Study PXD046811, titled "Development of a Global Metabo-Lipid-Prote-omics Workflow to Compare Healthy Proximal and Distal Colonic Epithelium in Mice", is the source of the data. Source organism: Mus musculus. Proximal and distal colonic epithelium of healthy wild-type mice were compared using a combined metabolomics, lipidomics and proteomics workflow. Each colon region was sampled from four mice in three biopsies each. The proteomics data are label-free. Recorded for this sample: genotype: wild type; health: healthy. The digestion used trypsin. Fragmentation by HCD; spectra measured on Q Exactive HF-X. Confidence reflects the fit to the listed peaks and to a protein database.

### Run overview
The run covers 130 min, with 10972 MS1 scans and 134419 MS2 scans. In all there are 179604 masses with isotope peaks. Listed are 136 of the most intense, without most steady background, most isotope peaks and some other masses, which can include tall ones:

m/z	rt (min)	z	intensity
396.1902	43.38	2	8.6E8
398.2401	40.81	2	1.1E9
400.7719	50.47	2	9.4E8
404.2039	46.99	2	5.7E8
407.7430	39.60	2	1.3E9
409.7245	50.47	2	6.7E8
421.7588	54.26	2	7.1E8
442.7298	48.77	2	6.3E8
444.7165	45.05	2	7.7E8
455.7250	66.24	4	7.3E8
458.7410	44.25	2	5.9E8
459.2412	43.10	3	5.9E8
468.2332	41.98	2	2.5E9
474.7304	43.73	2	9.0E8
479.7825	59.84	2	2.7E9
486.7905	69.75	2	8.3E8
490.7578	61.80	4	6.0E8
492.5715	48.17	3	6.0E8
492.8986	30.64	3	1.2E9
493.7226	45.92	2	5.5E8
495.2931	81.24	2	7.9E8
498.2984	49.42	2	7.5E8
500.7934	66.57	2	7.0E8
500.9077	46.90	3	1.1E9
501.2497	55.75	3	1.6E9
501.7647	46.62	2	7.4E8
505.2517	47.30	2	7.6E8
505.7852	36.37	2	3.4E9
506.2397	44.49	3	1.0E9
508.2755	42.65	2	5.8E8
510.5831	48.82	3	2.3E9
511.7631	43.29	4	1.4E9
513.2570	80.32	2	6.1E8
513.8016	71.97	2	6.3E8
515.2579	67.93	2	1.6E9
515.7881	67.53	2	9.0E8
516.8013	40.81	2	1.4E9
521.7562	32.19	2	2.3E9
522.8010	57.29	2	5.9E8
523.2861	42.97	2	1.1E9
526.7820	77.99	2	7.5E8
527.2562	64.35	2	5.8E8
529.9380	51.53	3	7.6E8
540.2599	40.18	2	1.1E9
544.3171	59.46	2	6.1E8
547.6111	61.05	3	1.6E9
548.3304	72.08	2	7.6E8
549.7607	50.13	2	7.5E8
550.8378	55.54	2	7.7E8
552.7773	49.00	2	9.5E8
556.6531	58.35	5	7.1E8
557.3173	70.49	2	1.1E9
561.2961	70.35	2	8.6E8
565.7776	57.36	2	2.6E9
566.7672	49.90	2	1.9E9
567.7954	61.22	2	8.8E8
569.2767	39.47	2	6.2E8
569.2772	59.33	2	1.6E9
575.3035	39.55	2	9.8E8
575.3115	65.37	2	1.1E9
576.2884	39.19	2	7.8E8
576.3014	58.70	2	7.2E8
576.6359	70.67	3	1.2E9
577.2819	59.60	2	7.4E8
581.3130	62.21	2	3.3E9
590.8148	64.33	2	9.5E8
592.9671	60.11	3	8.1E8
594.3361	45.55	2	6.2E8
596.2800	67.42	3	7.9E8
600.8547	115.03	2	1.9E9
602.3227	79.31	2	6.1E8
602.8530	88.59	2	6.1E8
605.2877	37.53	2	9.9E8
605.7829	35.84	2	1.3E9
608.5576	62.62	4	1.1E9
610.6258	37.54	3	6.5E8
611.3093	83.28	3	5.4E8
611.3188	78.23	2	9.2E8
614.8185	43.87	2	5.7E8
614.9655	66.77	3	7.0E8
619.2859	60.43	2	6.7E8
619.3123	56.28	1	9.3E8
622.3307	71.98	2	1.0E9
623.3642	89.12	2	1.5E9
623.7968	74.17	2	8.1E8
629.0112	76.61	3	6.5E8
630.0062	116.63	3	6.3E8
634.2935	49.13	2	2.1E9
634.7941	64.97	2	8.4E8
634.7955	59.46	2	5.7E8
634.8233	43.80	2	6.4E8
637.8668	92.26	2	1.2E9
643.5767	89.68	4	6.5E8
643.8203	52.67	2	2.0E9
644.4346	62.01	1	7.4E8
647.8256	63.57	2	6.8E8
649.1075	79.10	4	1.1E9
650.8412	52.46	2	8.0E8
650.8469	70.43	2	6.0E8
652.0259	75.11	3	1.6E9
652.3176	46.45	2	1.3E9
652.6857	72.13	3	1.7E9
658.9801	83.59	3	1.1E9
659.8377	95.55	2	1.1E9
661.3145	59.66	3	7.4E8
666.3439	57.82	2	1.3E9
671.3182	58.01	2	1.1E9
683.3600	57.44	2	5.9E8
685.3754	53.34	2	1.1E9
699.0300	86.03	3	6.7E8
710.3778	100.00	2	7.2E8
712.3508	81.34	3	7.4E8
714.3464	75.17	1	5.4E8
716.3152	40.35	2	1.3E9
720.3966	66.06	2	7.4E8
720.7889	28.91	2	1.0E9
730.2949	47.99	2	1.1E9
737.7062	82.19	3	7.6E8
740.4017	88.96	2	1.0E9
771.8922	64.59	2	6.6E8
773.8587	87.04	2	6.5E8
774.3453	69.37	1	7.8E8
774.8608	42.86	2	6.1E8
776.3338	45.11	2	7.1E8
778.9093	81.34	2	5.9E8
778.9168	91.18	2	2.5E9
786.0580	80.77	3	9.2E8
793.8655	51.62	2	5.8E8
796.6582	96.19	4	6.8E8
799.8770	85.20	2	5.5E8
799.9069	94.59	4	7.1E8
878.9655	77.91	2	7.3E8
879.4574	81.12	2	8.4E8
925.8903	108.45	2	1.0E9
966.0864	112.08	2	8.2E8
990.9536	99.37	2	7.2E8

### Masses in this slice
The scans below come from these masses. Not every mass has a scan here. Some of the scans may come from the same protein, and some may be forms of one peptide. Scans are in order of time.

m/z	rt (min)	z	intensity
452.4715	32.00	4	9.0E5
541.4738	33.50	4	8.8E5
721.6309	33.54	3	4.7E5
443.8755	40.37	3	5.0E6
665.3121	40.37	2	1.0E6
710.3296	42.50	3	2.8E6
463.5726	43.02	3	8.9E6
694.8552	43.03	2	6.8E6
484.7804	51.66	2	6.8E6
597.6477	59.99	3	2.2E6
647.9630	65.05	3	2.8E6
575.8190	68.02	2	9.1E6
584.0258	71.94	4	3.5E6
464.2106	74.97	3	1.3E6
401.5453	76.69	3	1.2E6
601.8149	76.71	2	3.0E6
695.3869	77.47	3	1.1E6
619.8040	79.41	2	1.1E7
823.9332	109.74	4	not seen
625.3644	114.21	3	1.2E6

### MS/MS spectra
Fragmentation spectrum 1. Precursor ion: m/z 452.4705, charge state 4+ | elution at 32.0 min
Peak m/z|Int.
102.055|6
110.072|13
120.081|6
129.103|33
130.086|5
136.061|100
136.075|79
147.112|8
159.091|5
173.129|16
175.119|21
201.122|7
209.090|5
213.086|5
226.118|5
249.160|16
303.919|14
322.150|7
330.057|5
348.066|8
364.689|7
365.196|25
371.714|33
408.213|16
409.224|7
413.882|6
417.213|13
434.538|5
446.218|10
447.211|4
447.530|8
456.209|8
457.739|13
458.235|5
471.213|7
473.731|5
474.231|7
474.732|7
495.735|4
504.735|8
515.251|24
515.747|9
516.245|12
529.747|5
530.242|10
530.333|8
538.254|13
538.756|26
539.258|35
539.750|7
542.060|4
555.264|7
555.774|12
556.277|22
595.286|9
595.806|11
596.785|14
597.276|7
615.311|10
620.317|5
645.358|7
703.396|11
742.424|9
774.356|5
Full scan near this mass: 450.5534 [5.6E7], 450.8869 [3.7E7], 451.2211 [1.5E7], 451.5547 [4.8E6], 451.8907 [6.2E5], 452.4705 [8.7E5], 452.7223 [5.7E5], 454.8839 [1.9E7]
Interpreted peaks: imm(Y) 136.08 | y6++ 371.71 | y9++ 515.25 | y1+ 175.12 | y10++ 596.79 | y8++ 457.74 | b5+ 516.25 | b6+ 615.31 | y6+ 742.42 | int(DPDK) 456.21 | y4+ 530.33 | y5+ 645.36 | y12+++ 474.23 | imm(E) 102.06 | b8++ 447.21
Proposed peptide: NSKGEVYDGDPDKVQR, probability 0.99

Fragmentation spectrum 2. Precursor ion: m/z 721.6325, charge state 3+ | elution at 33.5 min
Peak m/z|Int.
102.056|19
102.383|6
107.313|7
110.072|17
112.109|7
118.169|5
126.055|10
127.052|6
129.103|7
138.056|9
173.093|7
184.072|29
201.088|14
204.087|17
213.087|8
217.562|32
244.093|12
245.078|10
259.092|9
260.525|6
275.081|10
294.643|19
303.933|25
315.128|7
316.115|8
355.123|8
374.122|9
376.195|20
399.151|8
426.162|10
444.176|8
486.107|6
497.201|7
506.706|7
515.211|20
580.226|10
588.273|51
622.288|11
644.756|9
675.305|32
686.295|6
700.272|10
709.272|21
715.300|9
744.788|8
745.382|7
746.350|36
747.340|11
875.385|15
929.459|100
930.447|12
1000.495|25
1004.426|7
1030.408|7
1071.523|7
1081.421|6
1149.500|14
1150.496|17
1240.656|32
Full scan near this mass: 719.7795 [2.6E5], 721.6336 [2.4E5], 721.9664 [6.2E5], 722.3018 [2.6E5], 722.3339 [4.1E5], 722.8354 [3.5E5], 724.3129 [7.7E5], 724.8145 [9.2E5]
Interpreted peaks: y6+ 588.27 | y8+ 746.35 | y7+ 675.31 | b11++ 709.27 | y4+ 376.20 | imm(E) 102.06 | y6++ 294.64 | imm(H) 110.07 | y9+ 875.39 | b9++ 580.23 | b11-H2O++ 700.27 | b10++ 644.76 | b12++ 744.79 | y10+ 1004.43 | b8+ 1030.41 | b8-H2O++ 506.71
Proposed peptide: HFKDEEEDEEEASPDGSGR, probability 0.90
Probable co-eluting peptide: AEDGAAPSPSSETPK/2 at m/z 722.33, with b2+ 201.09 | b3+ 316.12 | b6+ 515.21 | y9+ 929.46 | y10+ 1000.50

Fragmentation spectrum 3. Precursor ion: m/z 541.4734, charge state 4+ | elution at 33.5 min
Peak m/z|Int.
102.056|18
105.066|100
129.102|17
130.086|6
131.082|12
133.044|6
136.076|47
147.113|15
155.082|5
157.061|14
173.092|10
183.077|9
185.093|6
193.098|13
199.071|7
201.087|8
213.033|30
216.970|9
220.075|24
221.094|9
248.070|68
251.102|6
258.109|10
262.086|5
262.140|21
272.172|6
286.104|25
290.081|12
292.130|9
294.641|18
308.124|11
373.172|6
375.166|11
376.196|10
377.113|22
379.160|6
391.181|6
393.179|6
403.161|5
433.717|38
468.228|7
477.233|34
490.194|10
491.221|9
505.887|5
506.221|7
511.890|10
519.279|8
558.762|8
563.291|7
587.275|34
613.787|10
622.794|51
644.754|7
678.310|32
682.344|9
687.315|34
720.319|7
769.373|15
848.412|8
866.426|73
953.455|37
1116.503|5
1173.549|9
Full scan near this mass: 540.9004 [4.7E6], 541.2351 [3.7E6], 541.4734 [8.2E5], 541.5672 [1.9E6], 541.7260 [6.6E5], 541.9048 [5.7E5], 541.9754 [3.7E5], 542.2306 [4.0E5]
Same neutral mass as scan 2, at another charge and at about the same time. The peaks in common include that scan's b10++, y4+ and y6++.
Interpreted peaks: imm(E) 102.06 | y6++ 294.64 | y4+ 376.20 | y5+ 491.22 | b10++ 644.75
Proposed peptide: HFKDEEEDEEEASPDGSGR, probability 0.60
Probable co-eluting peptide: SC[+57.0215]EAGYSPSYKEDK/3 at m/z 540.90, with y1+ 147.11 | b2+ 248.07 | y2+ 262.14 | b3+ 377.11 | y3+ 391.18 | y4+ 519.28 | y5+ 682.34 | y6+ 769.37 | y7+ 866.43 | y8+ 953.46 | y10+ 1173.55

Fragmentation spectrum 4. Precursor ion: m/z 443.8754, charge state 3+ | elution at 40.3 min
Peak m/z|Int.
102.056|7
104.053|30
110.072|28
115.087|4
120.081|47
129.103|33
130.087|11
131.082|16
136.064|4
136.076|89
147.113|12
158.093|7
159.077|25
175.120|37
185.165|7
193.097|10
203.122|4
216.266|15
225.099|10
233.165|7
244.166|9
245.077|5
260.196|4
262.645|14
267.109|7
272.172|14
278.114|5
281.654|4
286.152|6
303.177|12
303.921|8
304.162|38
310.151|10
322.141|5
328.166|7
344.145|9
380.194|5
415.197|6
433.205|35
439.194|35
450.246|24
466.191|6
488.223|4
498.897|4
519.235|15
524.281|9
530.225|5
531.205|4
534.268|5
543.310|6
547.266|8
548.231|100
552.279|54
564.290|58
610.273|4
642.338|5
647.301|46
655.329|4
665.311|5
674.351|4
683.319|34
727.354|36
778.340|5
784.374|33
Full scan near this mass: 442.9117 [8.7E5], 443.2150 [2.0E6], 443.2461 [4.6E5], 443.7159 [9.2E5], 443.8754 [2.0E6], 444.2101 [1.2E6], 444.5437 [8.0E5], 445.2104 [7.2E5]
Interpreted peaks: y4+ 548.23 | b5+ 552.28 | y5+ 647.30 | y2+ 304.16 | y1+ 175.12 | b4+ 439.19 | y3+ 433.21 | b6+ 683.32 | imm(M) 104.05 | imm(H) 110.07 | b3+ 310.15 | a5+ 524.28 | int(VDE) 344.15 | int(HE) 267.11 | imm(E) 102.06 | y1-NH3+ 158.09 | y2-H2O+ 286.15 | y3-H2O+ 415.20 | y4-H2O+ 530.23 | b6-H2O+ 665.31 | b5-H2O+ 534.27 | int(HEI) 380.19 | y6+ 778.34 | int(DE) 245.08 | y4-NH3+ 531.21
Proposed peptide: TAHEIMVDEER, probability 0.99
Probable co-eluting peptide: TGYNFQR/2 at m/z 443.22, with b2+ 159.08 | y2+ 303.18 | b3+ 322.14 | y3+ 450.25 | y4+ 564.29 | y5+ 727.35 | y6+ 784.37

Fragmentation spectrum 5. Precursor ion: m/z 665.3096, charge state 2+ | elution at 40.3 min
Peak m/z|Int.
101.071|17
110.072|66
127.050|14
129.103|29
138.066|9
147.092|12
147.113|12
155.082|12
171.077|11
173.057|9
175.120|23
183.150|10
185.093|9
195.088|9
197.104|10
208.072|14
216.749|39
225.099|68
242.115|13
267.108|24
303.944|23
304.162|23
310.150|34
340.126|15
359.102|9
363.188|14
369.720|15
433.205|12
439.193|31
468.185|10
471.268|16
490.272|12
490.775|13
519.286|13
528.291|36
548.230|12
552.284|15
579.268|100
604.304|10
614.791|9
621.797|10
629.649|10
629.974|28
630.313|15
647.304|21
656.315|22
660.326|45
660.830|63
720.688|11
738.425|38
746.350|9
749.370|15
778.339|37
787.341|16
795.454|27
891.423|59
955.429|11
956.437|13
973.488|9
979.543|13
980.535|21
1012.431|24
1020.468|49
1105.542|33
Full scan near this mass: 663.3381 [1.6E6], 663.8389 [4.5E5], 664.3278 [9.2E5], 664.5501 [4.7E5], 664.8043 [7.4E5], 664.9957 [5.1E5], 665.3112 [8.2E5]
Same neutral mass as scan 4, at another charge and at about the same time. The peaks in common include scan 4's b4+, b5+, y1+, y2+, y3+, y4+, y5+ and y6+.
Interpreted peaks: y9++ 579.27 | imm(H) 110.07 | y7+ 891.42 | y8+ 1020.47 | y6+ 778.34 | b3+ 310.15 | b4+ 439.19 | y1+ 175.12 | y2+ 304.16 | parent-H2O++ 656.32 | y5+ 647.30 | b5+ 552.28 | y3+ 433.21 | b2-H2O+ 155.08 | y4+ 548.23 | y10++ 614.79
Proposed peptide: TAHEIMVDEER, probability 0.99

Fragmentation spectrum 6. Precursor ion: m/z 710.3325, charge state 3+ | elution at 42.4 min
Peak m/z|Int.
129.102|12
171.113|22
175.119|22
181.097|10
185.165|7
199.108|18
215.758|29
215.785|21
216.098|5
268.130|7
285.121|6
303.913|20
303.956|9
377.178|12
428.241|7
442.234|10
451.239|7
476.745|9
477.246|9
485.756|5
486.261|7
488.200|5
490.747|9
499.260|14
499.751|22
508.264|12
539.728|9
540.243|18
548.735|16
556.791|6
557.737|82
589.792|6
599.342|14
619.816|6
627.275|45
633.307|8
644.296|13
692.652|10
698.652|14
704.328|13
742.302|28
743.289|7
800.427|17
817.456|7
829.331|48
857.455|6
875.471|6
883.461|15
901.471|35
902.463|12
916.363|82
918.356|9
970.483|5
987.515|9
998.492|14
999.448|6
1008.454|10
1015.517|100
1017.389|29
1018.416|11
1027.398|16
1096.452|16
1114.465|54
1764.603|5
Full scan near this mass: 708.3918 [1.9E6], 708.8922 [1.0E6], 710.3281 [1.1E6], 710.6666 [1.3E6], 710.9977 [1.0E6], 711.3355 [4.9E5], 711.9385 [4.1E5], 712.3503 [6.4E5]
Interpreted peaks: b10+ 1015.52 | y10++ 557.74 | y8+ 916.36 | y10+ 1114.47 | y7+ 829.33 | y5+ 627.28 | b9+ 901.47 | y6+ 742.30 | b10-NH3++ 499.75 | y1+ 175.12 | int(PT-CO) 171.11 | int(PT) 199.11 | y4+ 540.24 | b8+ 800.43 | y10-H2O+ 1096.45 | y10-H2O++ 548.74 | b9-H2O+ 883.46 | b10-H2O++ 499.26 | b10-NH3+ 998.49 | parent-H2O+++ 704.33 | b10++ 508.26 | y3+ 377.18 | int(PT-H2O) 181.10 | b9-H2O++ 442.23 | y19++ 1008.45 | b9++ 451.24 | b11++ 556.79 | y19-H2O++ 999.45 | int(TN) 216.10 | int(PTSSD) 488.20
Proposed peptide: LSRLESGGTNPTSSDSYSDR, probability 0.99

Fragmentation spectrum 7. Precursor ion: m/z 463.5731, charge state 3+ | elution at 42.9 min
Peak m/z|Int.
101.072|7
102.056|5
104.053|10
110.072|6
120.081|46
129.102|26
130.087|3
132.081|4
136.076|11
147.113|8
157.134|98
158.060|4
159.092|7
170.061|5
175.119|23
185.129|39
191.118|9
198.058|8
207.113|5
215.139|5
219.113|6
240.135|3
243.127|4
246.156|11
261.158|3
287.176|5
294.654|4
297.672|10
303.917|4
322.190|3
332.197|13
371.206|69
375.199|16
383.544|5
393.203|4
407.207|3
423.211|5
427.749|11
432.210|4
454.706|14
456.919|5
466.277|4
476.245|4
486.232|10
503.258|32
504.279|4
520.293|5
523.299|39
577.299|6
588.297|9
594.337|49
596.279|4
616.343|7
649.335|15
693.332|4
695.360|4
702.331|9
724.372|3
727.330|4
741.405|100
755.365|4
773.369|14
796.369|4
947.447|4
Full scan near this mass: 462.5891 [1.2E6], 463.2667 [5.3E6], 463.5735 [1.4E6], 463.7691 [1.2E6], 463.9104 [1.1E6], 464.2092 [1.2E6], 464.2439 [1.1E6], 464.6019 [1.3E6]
Interpreted peaks: y4+ 503.26 | y1+ 175.12 | y3+ 375.20 | b7+ 773.37 | y2+ 246.16 | y4-NH3+ 486.23 | b6+ 702.33 | imm(Q) 101.07 | y5+ 616.34 | imm(E) 102.06 | b7-H2O+ 755.37 | y4-H2O++ 243.13
Proposed peptide: KLEESDALQEAR, probability 0.99
Probable co-eluting peptide: MM[+15.9949]EIMTR/2 at m/z 464.21, with y3+ 407.21 | y4+ 520.29 | y5+ 649.34 | y6+ 796.37

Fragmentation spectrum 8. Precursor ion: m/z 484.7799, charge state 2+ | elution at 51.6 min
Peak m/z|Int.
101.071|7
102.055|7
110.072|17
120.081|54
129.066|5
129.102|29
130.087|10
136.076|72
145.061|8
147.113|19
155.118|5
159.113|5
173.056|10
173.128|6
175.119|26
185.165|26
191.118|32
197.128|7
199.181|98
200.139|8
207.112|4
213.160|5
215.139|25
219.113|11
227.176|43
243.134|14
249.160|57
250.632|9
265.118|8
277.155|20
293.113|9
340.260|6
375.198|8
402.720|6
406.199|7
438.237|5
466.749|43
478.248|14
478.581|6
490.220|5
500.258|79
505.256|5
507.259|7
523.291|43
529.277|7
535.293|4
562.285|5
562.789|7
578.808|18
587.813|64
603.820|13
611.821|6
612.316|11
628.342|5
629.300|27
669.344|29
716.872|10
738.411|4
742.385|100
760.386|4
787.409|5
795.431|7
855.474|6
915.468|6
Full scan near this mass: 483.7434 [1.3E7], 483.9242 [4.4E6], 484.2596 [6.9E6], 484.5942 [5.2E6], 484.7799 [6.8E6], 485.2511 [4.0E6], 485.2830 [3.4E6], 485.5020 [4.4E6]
Interpreted peaks: y6+ 742.39 | a2+ 199.18 | y4+ 500.26 | b2+ 227.18 | y5+ 629.30 | y1+ 175.12 | y4++ 250.63 | imm(E) 102.06 | b3+ 340.26 | y7+ 855.47
Proposed peptide: LILEPNNR, probability 0.80

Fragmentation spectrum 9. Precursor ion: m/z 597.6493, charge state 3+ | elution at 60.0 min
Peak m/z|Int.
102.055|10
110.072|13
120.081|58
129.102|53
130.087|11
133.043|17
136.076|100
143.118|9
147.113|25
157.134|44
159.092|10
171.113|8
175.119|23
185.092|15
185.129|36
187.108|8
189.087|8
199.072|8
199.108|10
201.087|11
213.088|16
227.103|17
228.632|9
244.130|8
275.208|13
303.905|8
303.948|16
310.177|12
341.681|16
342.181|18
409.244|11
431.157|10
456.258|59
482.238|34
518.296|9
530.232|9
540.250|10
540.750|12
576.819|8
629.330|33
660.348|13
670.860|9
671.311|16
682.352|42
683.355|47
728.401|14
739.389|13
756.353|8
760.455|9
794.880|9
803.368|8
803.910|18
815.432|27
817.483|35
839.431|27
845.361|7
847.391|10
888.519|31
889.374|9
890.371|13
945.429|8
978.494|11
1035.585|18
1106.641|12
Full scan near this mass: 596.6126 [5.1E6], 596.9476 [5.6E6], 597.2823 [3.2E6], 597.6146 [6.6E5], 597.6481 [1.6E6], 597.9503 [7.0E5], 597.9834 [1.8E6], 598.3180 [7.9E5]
Interpreted peaks: imm(F) 120.08 | y1-H2O+ 129.10 | a2+ 157.13 | b2+ 185.13 | y8+ 817.48 | y9+ 888.52 | y17++ 839.43 | y1+ 147.11 | y10+ 1035.59 | y16++ 803.91 | y2+ 275.21 | y15++ 739.39 | y8++ 409.24 | y1-NH3+ 130.09 | imm(E) 102.06 | y7+ 760.46 | y10++ 518.30 | b8+ 756.35
Proposed peptide: IAEENGAAFAGGTDLVKK, probability 0.99

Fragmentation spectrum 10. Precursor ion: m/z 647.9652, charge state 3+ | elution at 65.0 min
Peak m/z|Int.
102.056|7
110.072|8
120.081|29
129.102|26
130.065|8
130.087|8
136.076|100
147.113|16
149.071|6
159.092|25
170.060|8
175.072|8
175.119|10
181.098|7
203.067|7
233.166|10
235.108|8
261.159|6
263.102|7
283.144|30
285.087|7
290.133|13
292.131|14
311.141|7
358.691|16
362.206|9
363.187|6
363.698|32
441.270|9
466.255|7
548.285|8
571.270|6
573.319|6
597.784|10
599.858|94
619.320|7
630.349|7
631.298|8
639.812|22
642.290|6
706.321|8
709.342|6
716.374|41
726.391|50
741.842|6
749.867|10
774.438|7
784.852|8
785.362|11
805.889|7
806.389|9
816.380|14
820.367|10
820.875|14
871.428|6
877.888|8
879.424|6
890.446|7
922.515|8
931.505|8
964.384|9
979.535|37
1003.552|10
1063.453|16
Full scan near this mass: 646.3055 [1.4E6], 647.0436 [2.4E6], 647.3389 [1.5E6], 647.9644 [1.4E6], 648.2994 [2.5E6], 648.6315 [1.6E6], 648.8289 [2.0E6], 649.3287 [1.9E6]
Interpreted peaks: imm(Y) 136.08 | y6+ 716.37 | a2+ 283.14 | imm(F) 120.08 | y1-H2O+ 129.10 | imm(W) 159.09 | y1+ 147.11 | b10+ 1063.45 | y6++ 358.69 | int(FSG) 292.13 | y15++ 816.38 | b9+ 964.38 | y3+ 362.21 | imm(H) 110.07 | y11-H2O++ 631.30 | y4+ 548.29 | y1-NH3+ 130.09 | imm(E) 102.06 | y5+ 619.32 | b2+ 311.14 | parent-NH3+++ 642.29
Proposed peptide: YFSGAHEGDVYPAWSQK, probability 0.99
Probable co-eluting peptide: WMGPVPPTANAR/2 at m/z 648.83, with y1+ 175.12 | b5+ 571.27 | y7+ 726.39 | y9+ 922.52 | y10+ 979.54

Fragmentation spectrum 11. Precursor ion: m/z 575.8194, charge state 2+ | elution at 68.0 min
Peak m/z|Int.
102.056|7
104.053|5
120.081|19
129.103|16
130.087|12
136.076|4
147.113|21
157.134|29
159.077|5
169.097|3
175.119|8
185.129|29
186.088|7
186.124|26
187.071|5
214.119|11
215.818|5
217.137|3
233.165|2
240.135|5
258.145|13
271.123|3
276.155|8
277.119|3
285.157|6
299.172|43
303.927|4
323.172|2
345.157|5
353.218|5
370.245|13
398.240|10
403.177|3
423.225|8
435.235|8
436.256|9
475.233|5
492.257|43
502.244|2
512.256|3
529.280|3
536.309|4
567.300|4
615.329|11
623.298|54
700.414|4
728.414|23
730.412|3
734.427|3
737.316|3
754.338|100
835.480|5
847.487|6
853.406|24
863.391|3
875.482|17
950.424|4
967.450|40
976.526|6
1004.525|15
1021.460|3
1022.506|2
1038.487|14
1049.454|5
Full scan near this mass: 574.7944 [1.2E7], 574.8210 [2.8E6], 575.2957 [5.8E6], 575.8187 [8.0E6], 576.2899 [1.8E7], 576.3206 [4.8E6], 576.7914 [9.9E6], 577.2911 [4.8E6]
Interpreted peaks: b6+ 728.41 | y1+ 147.11 | imm(F) 120.08 | b7+ 875.48 | y1-H2O+ 129.10 | b8+ 1004.53 | y2-H2O+ 258.15 | y1-NH3+ 130.09 | b5+ 615.33 | y2+ 276.16 | y3+ 423.23 | imm(E) 102.06 | a7+ 847.49 | a8+ 976.53 | imm(M) 104.05 | a6+ 700.41 | y4+ 536.31 | b3+ 403.18 | b2-NH3+ 271.12 | b4+ 502.24
Proposed peptide: MRDVILFEK, probability 0.99
Probable co-eluting peptide: LANVMMGPYR/2 at m/z 576.28, with y1+ 175.12 | b2+ 185.13 | b3+ 299.17 | b4+ 398.24 | y3+ 435.24 | y4+ 492.26 | b5+ 529.28 | y5+ 623.30 | y6+ 754.34 | y7+ 853.41 | y8+ 967.45 | y9+ 1038.49

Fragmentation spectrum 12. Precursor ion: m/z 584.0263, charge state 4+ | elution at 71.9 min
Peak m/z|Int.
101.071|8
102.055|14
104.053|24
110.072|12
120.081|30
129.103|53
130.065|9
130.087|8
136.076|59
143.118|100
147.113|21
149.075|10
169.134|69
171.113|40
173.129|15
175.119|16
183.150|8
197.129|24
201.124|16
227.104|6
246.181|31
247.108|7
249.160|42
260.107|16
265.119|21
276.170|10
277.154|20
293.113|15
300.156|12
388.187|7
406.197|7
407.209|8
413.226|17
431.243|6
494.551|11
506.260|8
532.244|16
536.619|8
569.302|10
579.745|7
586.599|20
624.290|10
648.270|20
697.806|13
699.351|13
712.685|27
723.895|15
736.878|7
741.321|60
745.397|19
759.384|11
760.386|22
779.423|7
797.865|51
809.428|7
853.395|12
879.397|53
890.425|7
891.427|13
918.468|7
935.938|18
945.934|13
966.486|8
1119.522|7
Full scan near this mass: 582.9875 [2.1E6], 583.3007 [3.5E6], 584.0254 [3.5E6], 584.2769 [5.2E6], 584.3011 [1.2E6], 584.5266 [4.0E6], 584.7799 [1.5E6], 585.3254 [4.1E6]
Interpreted peaks: a2+ 143.12 | y12++ 741.32 | imm(Y) 136.08 | y14++ 879.40 | y13++ 797.87 | int(YL-CO) 249.16 | b2+ 171.11 | int(EY-CO) 265.12 | y14+++ 586.60 | y10++ 648.27 | int(YL) 277.15 | y15++ 935.94 | y3+ 413.23 | int(LS) 201.12 | y1+ 175.12 | y13+++ 532.24 | int(EY) 293.11 | int(LS-CO) 173.13 | imm(E) 102.06 | y11++ 697.81 | imm(H) 110.07 | b3+ 300.16 | y12+++ 494.55 | y2+ 276.17 | y15+++ 624.29 | int(LEY-H2O) 388.19 | int(LEY) 406.20 | y9++ 579.75
Proposed peptide: GLEYLYLSVHDEDRDDHTR, probability 0.99

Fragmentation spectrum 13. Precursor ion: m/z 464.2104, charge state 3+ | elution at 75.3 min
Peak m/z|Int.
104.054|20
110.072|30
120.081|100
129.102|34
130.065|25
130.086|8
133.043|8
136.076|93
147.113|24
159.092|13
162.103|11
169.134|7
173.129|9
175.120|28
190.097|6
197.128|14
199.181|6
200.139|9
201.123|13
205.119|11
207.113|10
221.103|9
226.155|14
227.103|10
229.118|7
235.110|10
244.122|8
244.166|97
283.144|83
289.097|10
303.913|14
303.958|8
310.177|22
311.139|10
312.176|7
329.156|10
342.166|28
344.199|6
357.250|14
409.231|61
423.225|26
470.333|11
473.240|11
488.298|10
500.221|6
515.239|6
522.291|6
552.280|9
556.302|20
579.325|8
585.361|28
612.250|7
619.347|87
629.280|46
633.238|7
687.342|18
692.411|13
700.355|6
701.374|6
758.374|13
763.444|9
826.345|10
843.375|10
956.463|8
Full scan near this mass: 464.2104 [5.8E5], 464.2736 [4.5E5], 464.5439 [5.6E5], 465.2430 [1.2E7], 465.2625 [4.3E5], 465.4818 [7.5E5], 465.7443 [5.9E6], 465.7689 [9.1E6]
Interpreted peaks: imm(F) 120.08 | y3+ 409.23 | imm(H) 110.07 | y1+ 175.12 | imm(M) 104.05 | y4+ 556.30 | y5+ 687.34 | y6+ 758.37 | imm(W) 159.09 | y3++ 205.12 | b2+ 289.10 | a1+ 133.04 | y2+ 312.18 | b5+ 633.24
Proposed peptide: C[+57.0215]QSWAAMFPHR, probability 0.99

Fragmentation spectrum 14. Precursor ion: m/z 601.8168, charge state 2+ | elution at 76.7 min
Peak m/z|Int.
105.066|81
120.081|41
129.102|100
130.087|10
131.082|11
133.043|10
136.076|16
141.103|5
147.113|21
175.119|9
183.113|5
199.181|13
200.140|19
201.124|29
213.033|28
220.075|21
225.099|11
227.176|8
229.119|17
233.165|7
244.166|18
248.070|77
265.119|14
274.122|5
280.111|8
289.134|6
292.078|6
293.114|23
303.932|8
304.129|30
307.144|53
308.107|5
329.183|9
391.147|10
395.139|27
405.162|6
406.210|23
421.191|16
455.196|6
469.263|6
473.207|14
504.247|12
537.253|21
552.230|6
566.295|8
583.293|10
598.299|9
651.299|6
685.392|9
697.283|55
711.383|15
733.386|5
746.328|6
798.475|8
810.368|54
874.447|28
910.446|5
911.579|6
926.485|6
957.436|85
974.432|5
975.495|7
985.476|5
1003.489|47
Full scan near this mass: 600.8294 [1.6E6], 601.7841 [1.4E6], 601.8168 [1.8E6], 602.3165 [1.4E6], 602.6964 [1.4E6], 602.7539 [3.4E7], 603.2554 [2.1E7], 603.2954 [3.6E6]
Interpreted peaks: y7+ 1003.49 | imm(F) 120.08 | y6+ 874.45 | b2+ 200.14 | imm(Y) 136.08 | y5+ 711.38 | y4+ 598.30 | b3+ 329.18 | y1+ 175.12 | y8++ 566.30 | b2-NH3+ 183.11 | y7-H2O+ 985.48
Proposed peptide: AKEYLEFFR, probability 0.99

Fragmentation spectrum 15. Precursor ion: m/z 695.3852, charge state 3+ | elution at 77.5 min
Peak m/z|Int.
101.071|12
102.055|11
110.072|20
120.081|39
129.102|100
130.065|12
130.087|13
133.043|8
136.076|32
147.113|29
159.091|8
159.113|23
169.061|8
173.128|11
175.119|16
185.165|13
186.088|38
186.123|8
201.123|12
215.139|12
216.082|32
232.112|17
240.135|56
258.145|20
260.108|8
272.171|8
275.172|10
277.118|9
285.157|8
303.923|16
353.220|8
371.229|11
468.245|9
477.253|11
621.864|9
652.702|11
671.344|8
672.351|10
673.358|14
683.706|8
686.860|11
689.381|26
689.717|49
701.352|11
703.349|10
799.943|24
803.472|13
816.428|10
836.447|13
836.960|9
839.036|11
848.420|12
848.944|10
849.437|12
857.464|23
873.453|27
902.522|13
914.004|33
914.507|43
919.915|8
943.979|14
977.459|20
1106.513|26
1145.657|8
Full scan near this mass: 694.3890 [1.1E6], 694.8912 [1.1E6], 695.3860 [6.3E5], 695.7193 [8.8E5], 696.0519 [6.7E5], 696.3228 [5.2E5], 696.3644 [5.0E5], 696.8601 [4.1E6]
Interpreted peaks: y1-H2O+ 129.10 | b2-H2O+ 240.14 | parent-H2O+++ iso1 689.72 | y16++ iso1 914.51 | y16++ 914.00 | imm(Y) 136.08 | y1+ 147.11 | parent-H2O+++ 689.38 | y14++ 799.94 | y15++ 857.46 | b2+ 258.15 | y1-NH3+ 130.09 | imm(Q) 101.07 | b3+ 371.23 | a1+ 102.06 | b15++ 848.94 | y2+ 275.17 | y10++ 621.86 | b4-H2O+ 468.25 | b3-H2O+ 353.22
Proposed peptide: EKLDGGIEPYRLPEVIQK, probability 0.90

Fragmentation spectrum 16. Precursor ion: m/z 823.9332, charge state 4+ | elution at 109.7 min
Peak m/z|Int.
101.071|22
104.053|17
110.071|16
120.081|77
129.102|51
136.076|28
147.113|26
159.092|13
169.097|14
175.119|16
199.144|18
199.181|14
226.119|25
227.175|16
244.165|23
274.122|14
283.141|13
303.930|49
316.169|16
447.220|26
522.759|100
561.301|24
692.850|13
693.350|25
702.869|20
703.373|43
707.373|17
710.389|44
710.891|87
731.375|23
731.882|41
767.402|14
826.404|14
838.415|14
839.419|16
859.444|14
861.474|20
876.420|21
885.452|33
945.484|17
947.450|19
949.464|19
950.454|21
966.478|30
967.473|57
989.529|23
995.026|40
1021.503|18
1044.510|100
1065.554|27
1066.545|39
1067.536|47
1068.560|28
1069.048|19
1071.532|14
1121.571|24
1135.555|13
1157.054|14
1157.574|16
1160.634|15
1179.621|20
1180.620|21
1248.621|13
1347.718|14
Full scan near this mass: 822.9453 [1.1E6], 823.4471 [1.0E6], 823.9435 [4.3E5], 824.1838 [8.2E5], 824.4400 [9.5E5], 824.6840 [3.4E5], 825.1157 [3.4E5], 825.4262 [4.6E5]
Interpreted peaks: y9+ 1044.51 | y9++ 522.76 | imm(F) 120.08 | b8+ 967.47 | y1-H2O+ 129.10 | b18++ 995.03 | imm(Y) 136.08 | b19++ 1068.56 | y1+ 147.11 | int(PAG) 226.12 | y7+ 876.42 | y8+ 947.45 | b8-H2O+ 949.46 | b17++ 945.48 | y10+ 1157.57 | imm(H) 110.07 | b12+ 1347.72 | y15++ 859.44 | b11+ 1248.62 | b10+ 1135.56 | imm(W) 159.09
Proposed peptide: TYGFHFTIPALVVEKDAVFIPAGWDNEKK, probability 0.90

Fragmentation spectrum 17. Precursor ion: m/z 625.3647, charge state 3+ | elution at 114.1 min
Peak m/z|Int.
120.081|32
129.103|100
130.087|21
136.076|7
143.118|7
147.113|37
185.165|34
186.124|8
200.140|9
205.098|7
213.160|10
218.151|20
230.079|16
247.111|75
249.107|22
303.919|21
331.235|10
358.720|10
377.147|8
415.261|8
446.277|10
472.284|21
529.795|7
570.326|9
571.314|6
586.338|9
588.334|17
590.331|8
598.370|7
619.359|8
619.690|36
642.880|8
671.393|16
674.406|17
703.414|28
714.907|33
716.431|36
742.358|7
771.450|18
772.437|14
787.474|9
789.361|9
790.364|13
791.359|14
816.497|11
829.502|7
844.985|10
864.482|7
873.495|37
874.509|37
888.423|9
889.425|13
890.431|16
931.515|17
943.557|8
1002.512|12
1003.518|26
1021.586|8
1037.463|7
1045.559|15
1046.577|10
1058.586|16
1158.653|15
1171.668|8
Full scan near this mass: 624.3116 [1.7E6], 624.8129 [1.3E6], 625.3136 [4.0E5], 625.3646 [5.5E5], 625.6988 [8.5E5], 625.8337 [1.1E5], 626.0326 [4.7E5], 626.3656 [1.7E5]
Interpreted peaks: y1-H2O+ 129.10 | y1+ 147.11 | y16++ 873.50 | y6+ 716.43 | parent-NH3+++ 619.69 | y13++ 714.91 | imm(F) 120.08 | b7+ 703.41 | y1-NH3+ 130.09 | y8++ 472.28 | y2+ 218.15 | y14++ 771.45 | y5+ 588.33 | y12++ 671.39 | y9+ 1058.59 | int(DN) 230.08 | b10+ 1045.56 | b11+ 1158.65 | b14++ 772.44 | b8+ 816.50 | b4+ 446.28 | y15++ 844.99 | y3+ 331.24 | y6++ 358.72 | y10++ 586.34 | y5-H2O+ 570.33 | y2-H2O+ 200.14 | parent-H2O+++ 619.36 | b6+ 590.33 | y11++ 642.88 | y10+ 1171.67 | y7++ 415.26 | b2+ 186.12 | y8+ 943.56 | b16++ 864.48 | y9++ 529.80 | int(GF) 205.10 | y5-NH3+ 571.31
Proposed peptide: KGFLSGLLDNIKQELAK, probability 0.99

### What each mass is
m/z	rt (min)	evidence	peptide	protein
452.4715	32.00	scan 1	NSKGEVYDGDPDKVQR	Timm44
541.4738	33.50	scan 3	HFKDEEEDEEEASPDGSGR (uncertain)	Zbtb7a, if the peptide is right
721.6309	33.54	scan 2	HFKDEEEDEEEASPDGSGR	Zbtb7a
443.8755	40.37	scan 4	TAHEIMVDEER	Mrpl1
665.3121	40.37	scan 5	TAHEIMVDEER	Mrpl1
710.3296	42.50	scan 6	LSRLESGGTNPTSSDSYSDR	Ppp1r12b
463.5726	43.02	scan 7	KLEESDALQEAR	Timm44
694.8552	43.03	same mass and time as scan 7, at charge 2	KLEESDALQEAR	Timm44
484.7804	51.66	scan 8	LILEPNNR (uncertain)	Plg, if the peptide is right
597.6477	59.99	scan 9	IAEENGAAFAGGTDLVKK	Mrpl1
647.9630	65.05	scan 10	YFSGAHEGDVYPAWSQK	Zbtb7a
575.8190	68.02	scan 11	MRDVILFEK	Plg
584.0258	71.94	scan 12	GLEYLYLSVHDEDRDDHTR	Dync1li2
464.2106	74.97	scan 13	C[+57.0215]QSWAAMFPHR	Plg
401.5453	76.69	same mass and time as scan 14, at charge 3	AKEYLEFFR	Zbtb7a
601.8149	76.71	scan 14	AKEYLEFFR	Zbtb7a
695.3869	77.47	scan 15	EKLDGGIEPYRLPEVIQK	Rcor1
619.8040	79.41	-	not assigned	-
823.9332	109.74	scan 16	TYGFHFTIPALVVEKDAVFIPAGWDNEKK	Dync1li2
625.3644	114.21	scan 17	KGFLSGLLDNIKQELAK	Timm44

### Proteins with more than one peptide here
- Scans 1, 7 and 17: 3 peptides of Mitochondrial import inner membrane translocase subunit TIM44 (Timm44, O35857). These scans cover residues 57-73, 90-101 and 403-418 of its 452 residues.
- Scans 2, 10 and 14: 3 peptides of Zinc finger and BTB domain-containing protein 7A (Zbtb7a, O88939). These scans cover residues 157-165, 349-365 and 525-543 of its 569 residues. Scan 3 may belong here too.
- Scans 4, 5 and 9: 2 peptides of Large ribosomal subunit protein uL1m (Mrpl1, Q99N96). These scans cover residues 174-191 and 244-254 of its 336 residues.
- Scans 11 and 13: 2 peptides of Plasminogen (Plg, P20918). These scans cover residues 88-96 and 398-408 of its 812 residues. Scan 8 may belong here too.
- Scans 12 and 16: 2 peptides of Cytoplasmic dynein 1 light intermediate chain 2 (Dync1li2, Q6PDL0). These scans cover residues 85-103 and 291-319 of its 492 residues.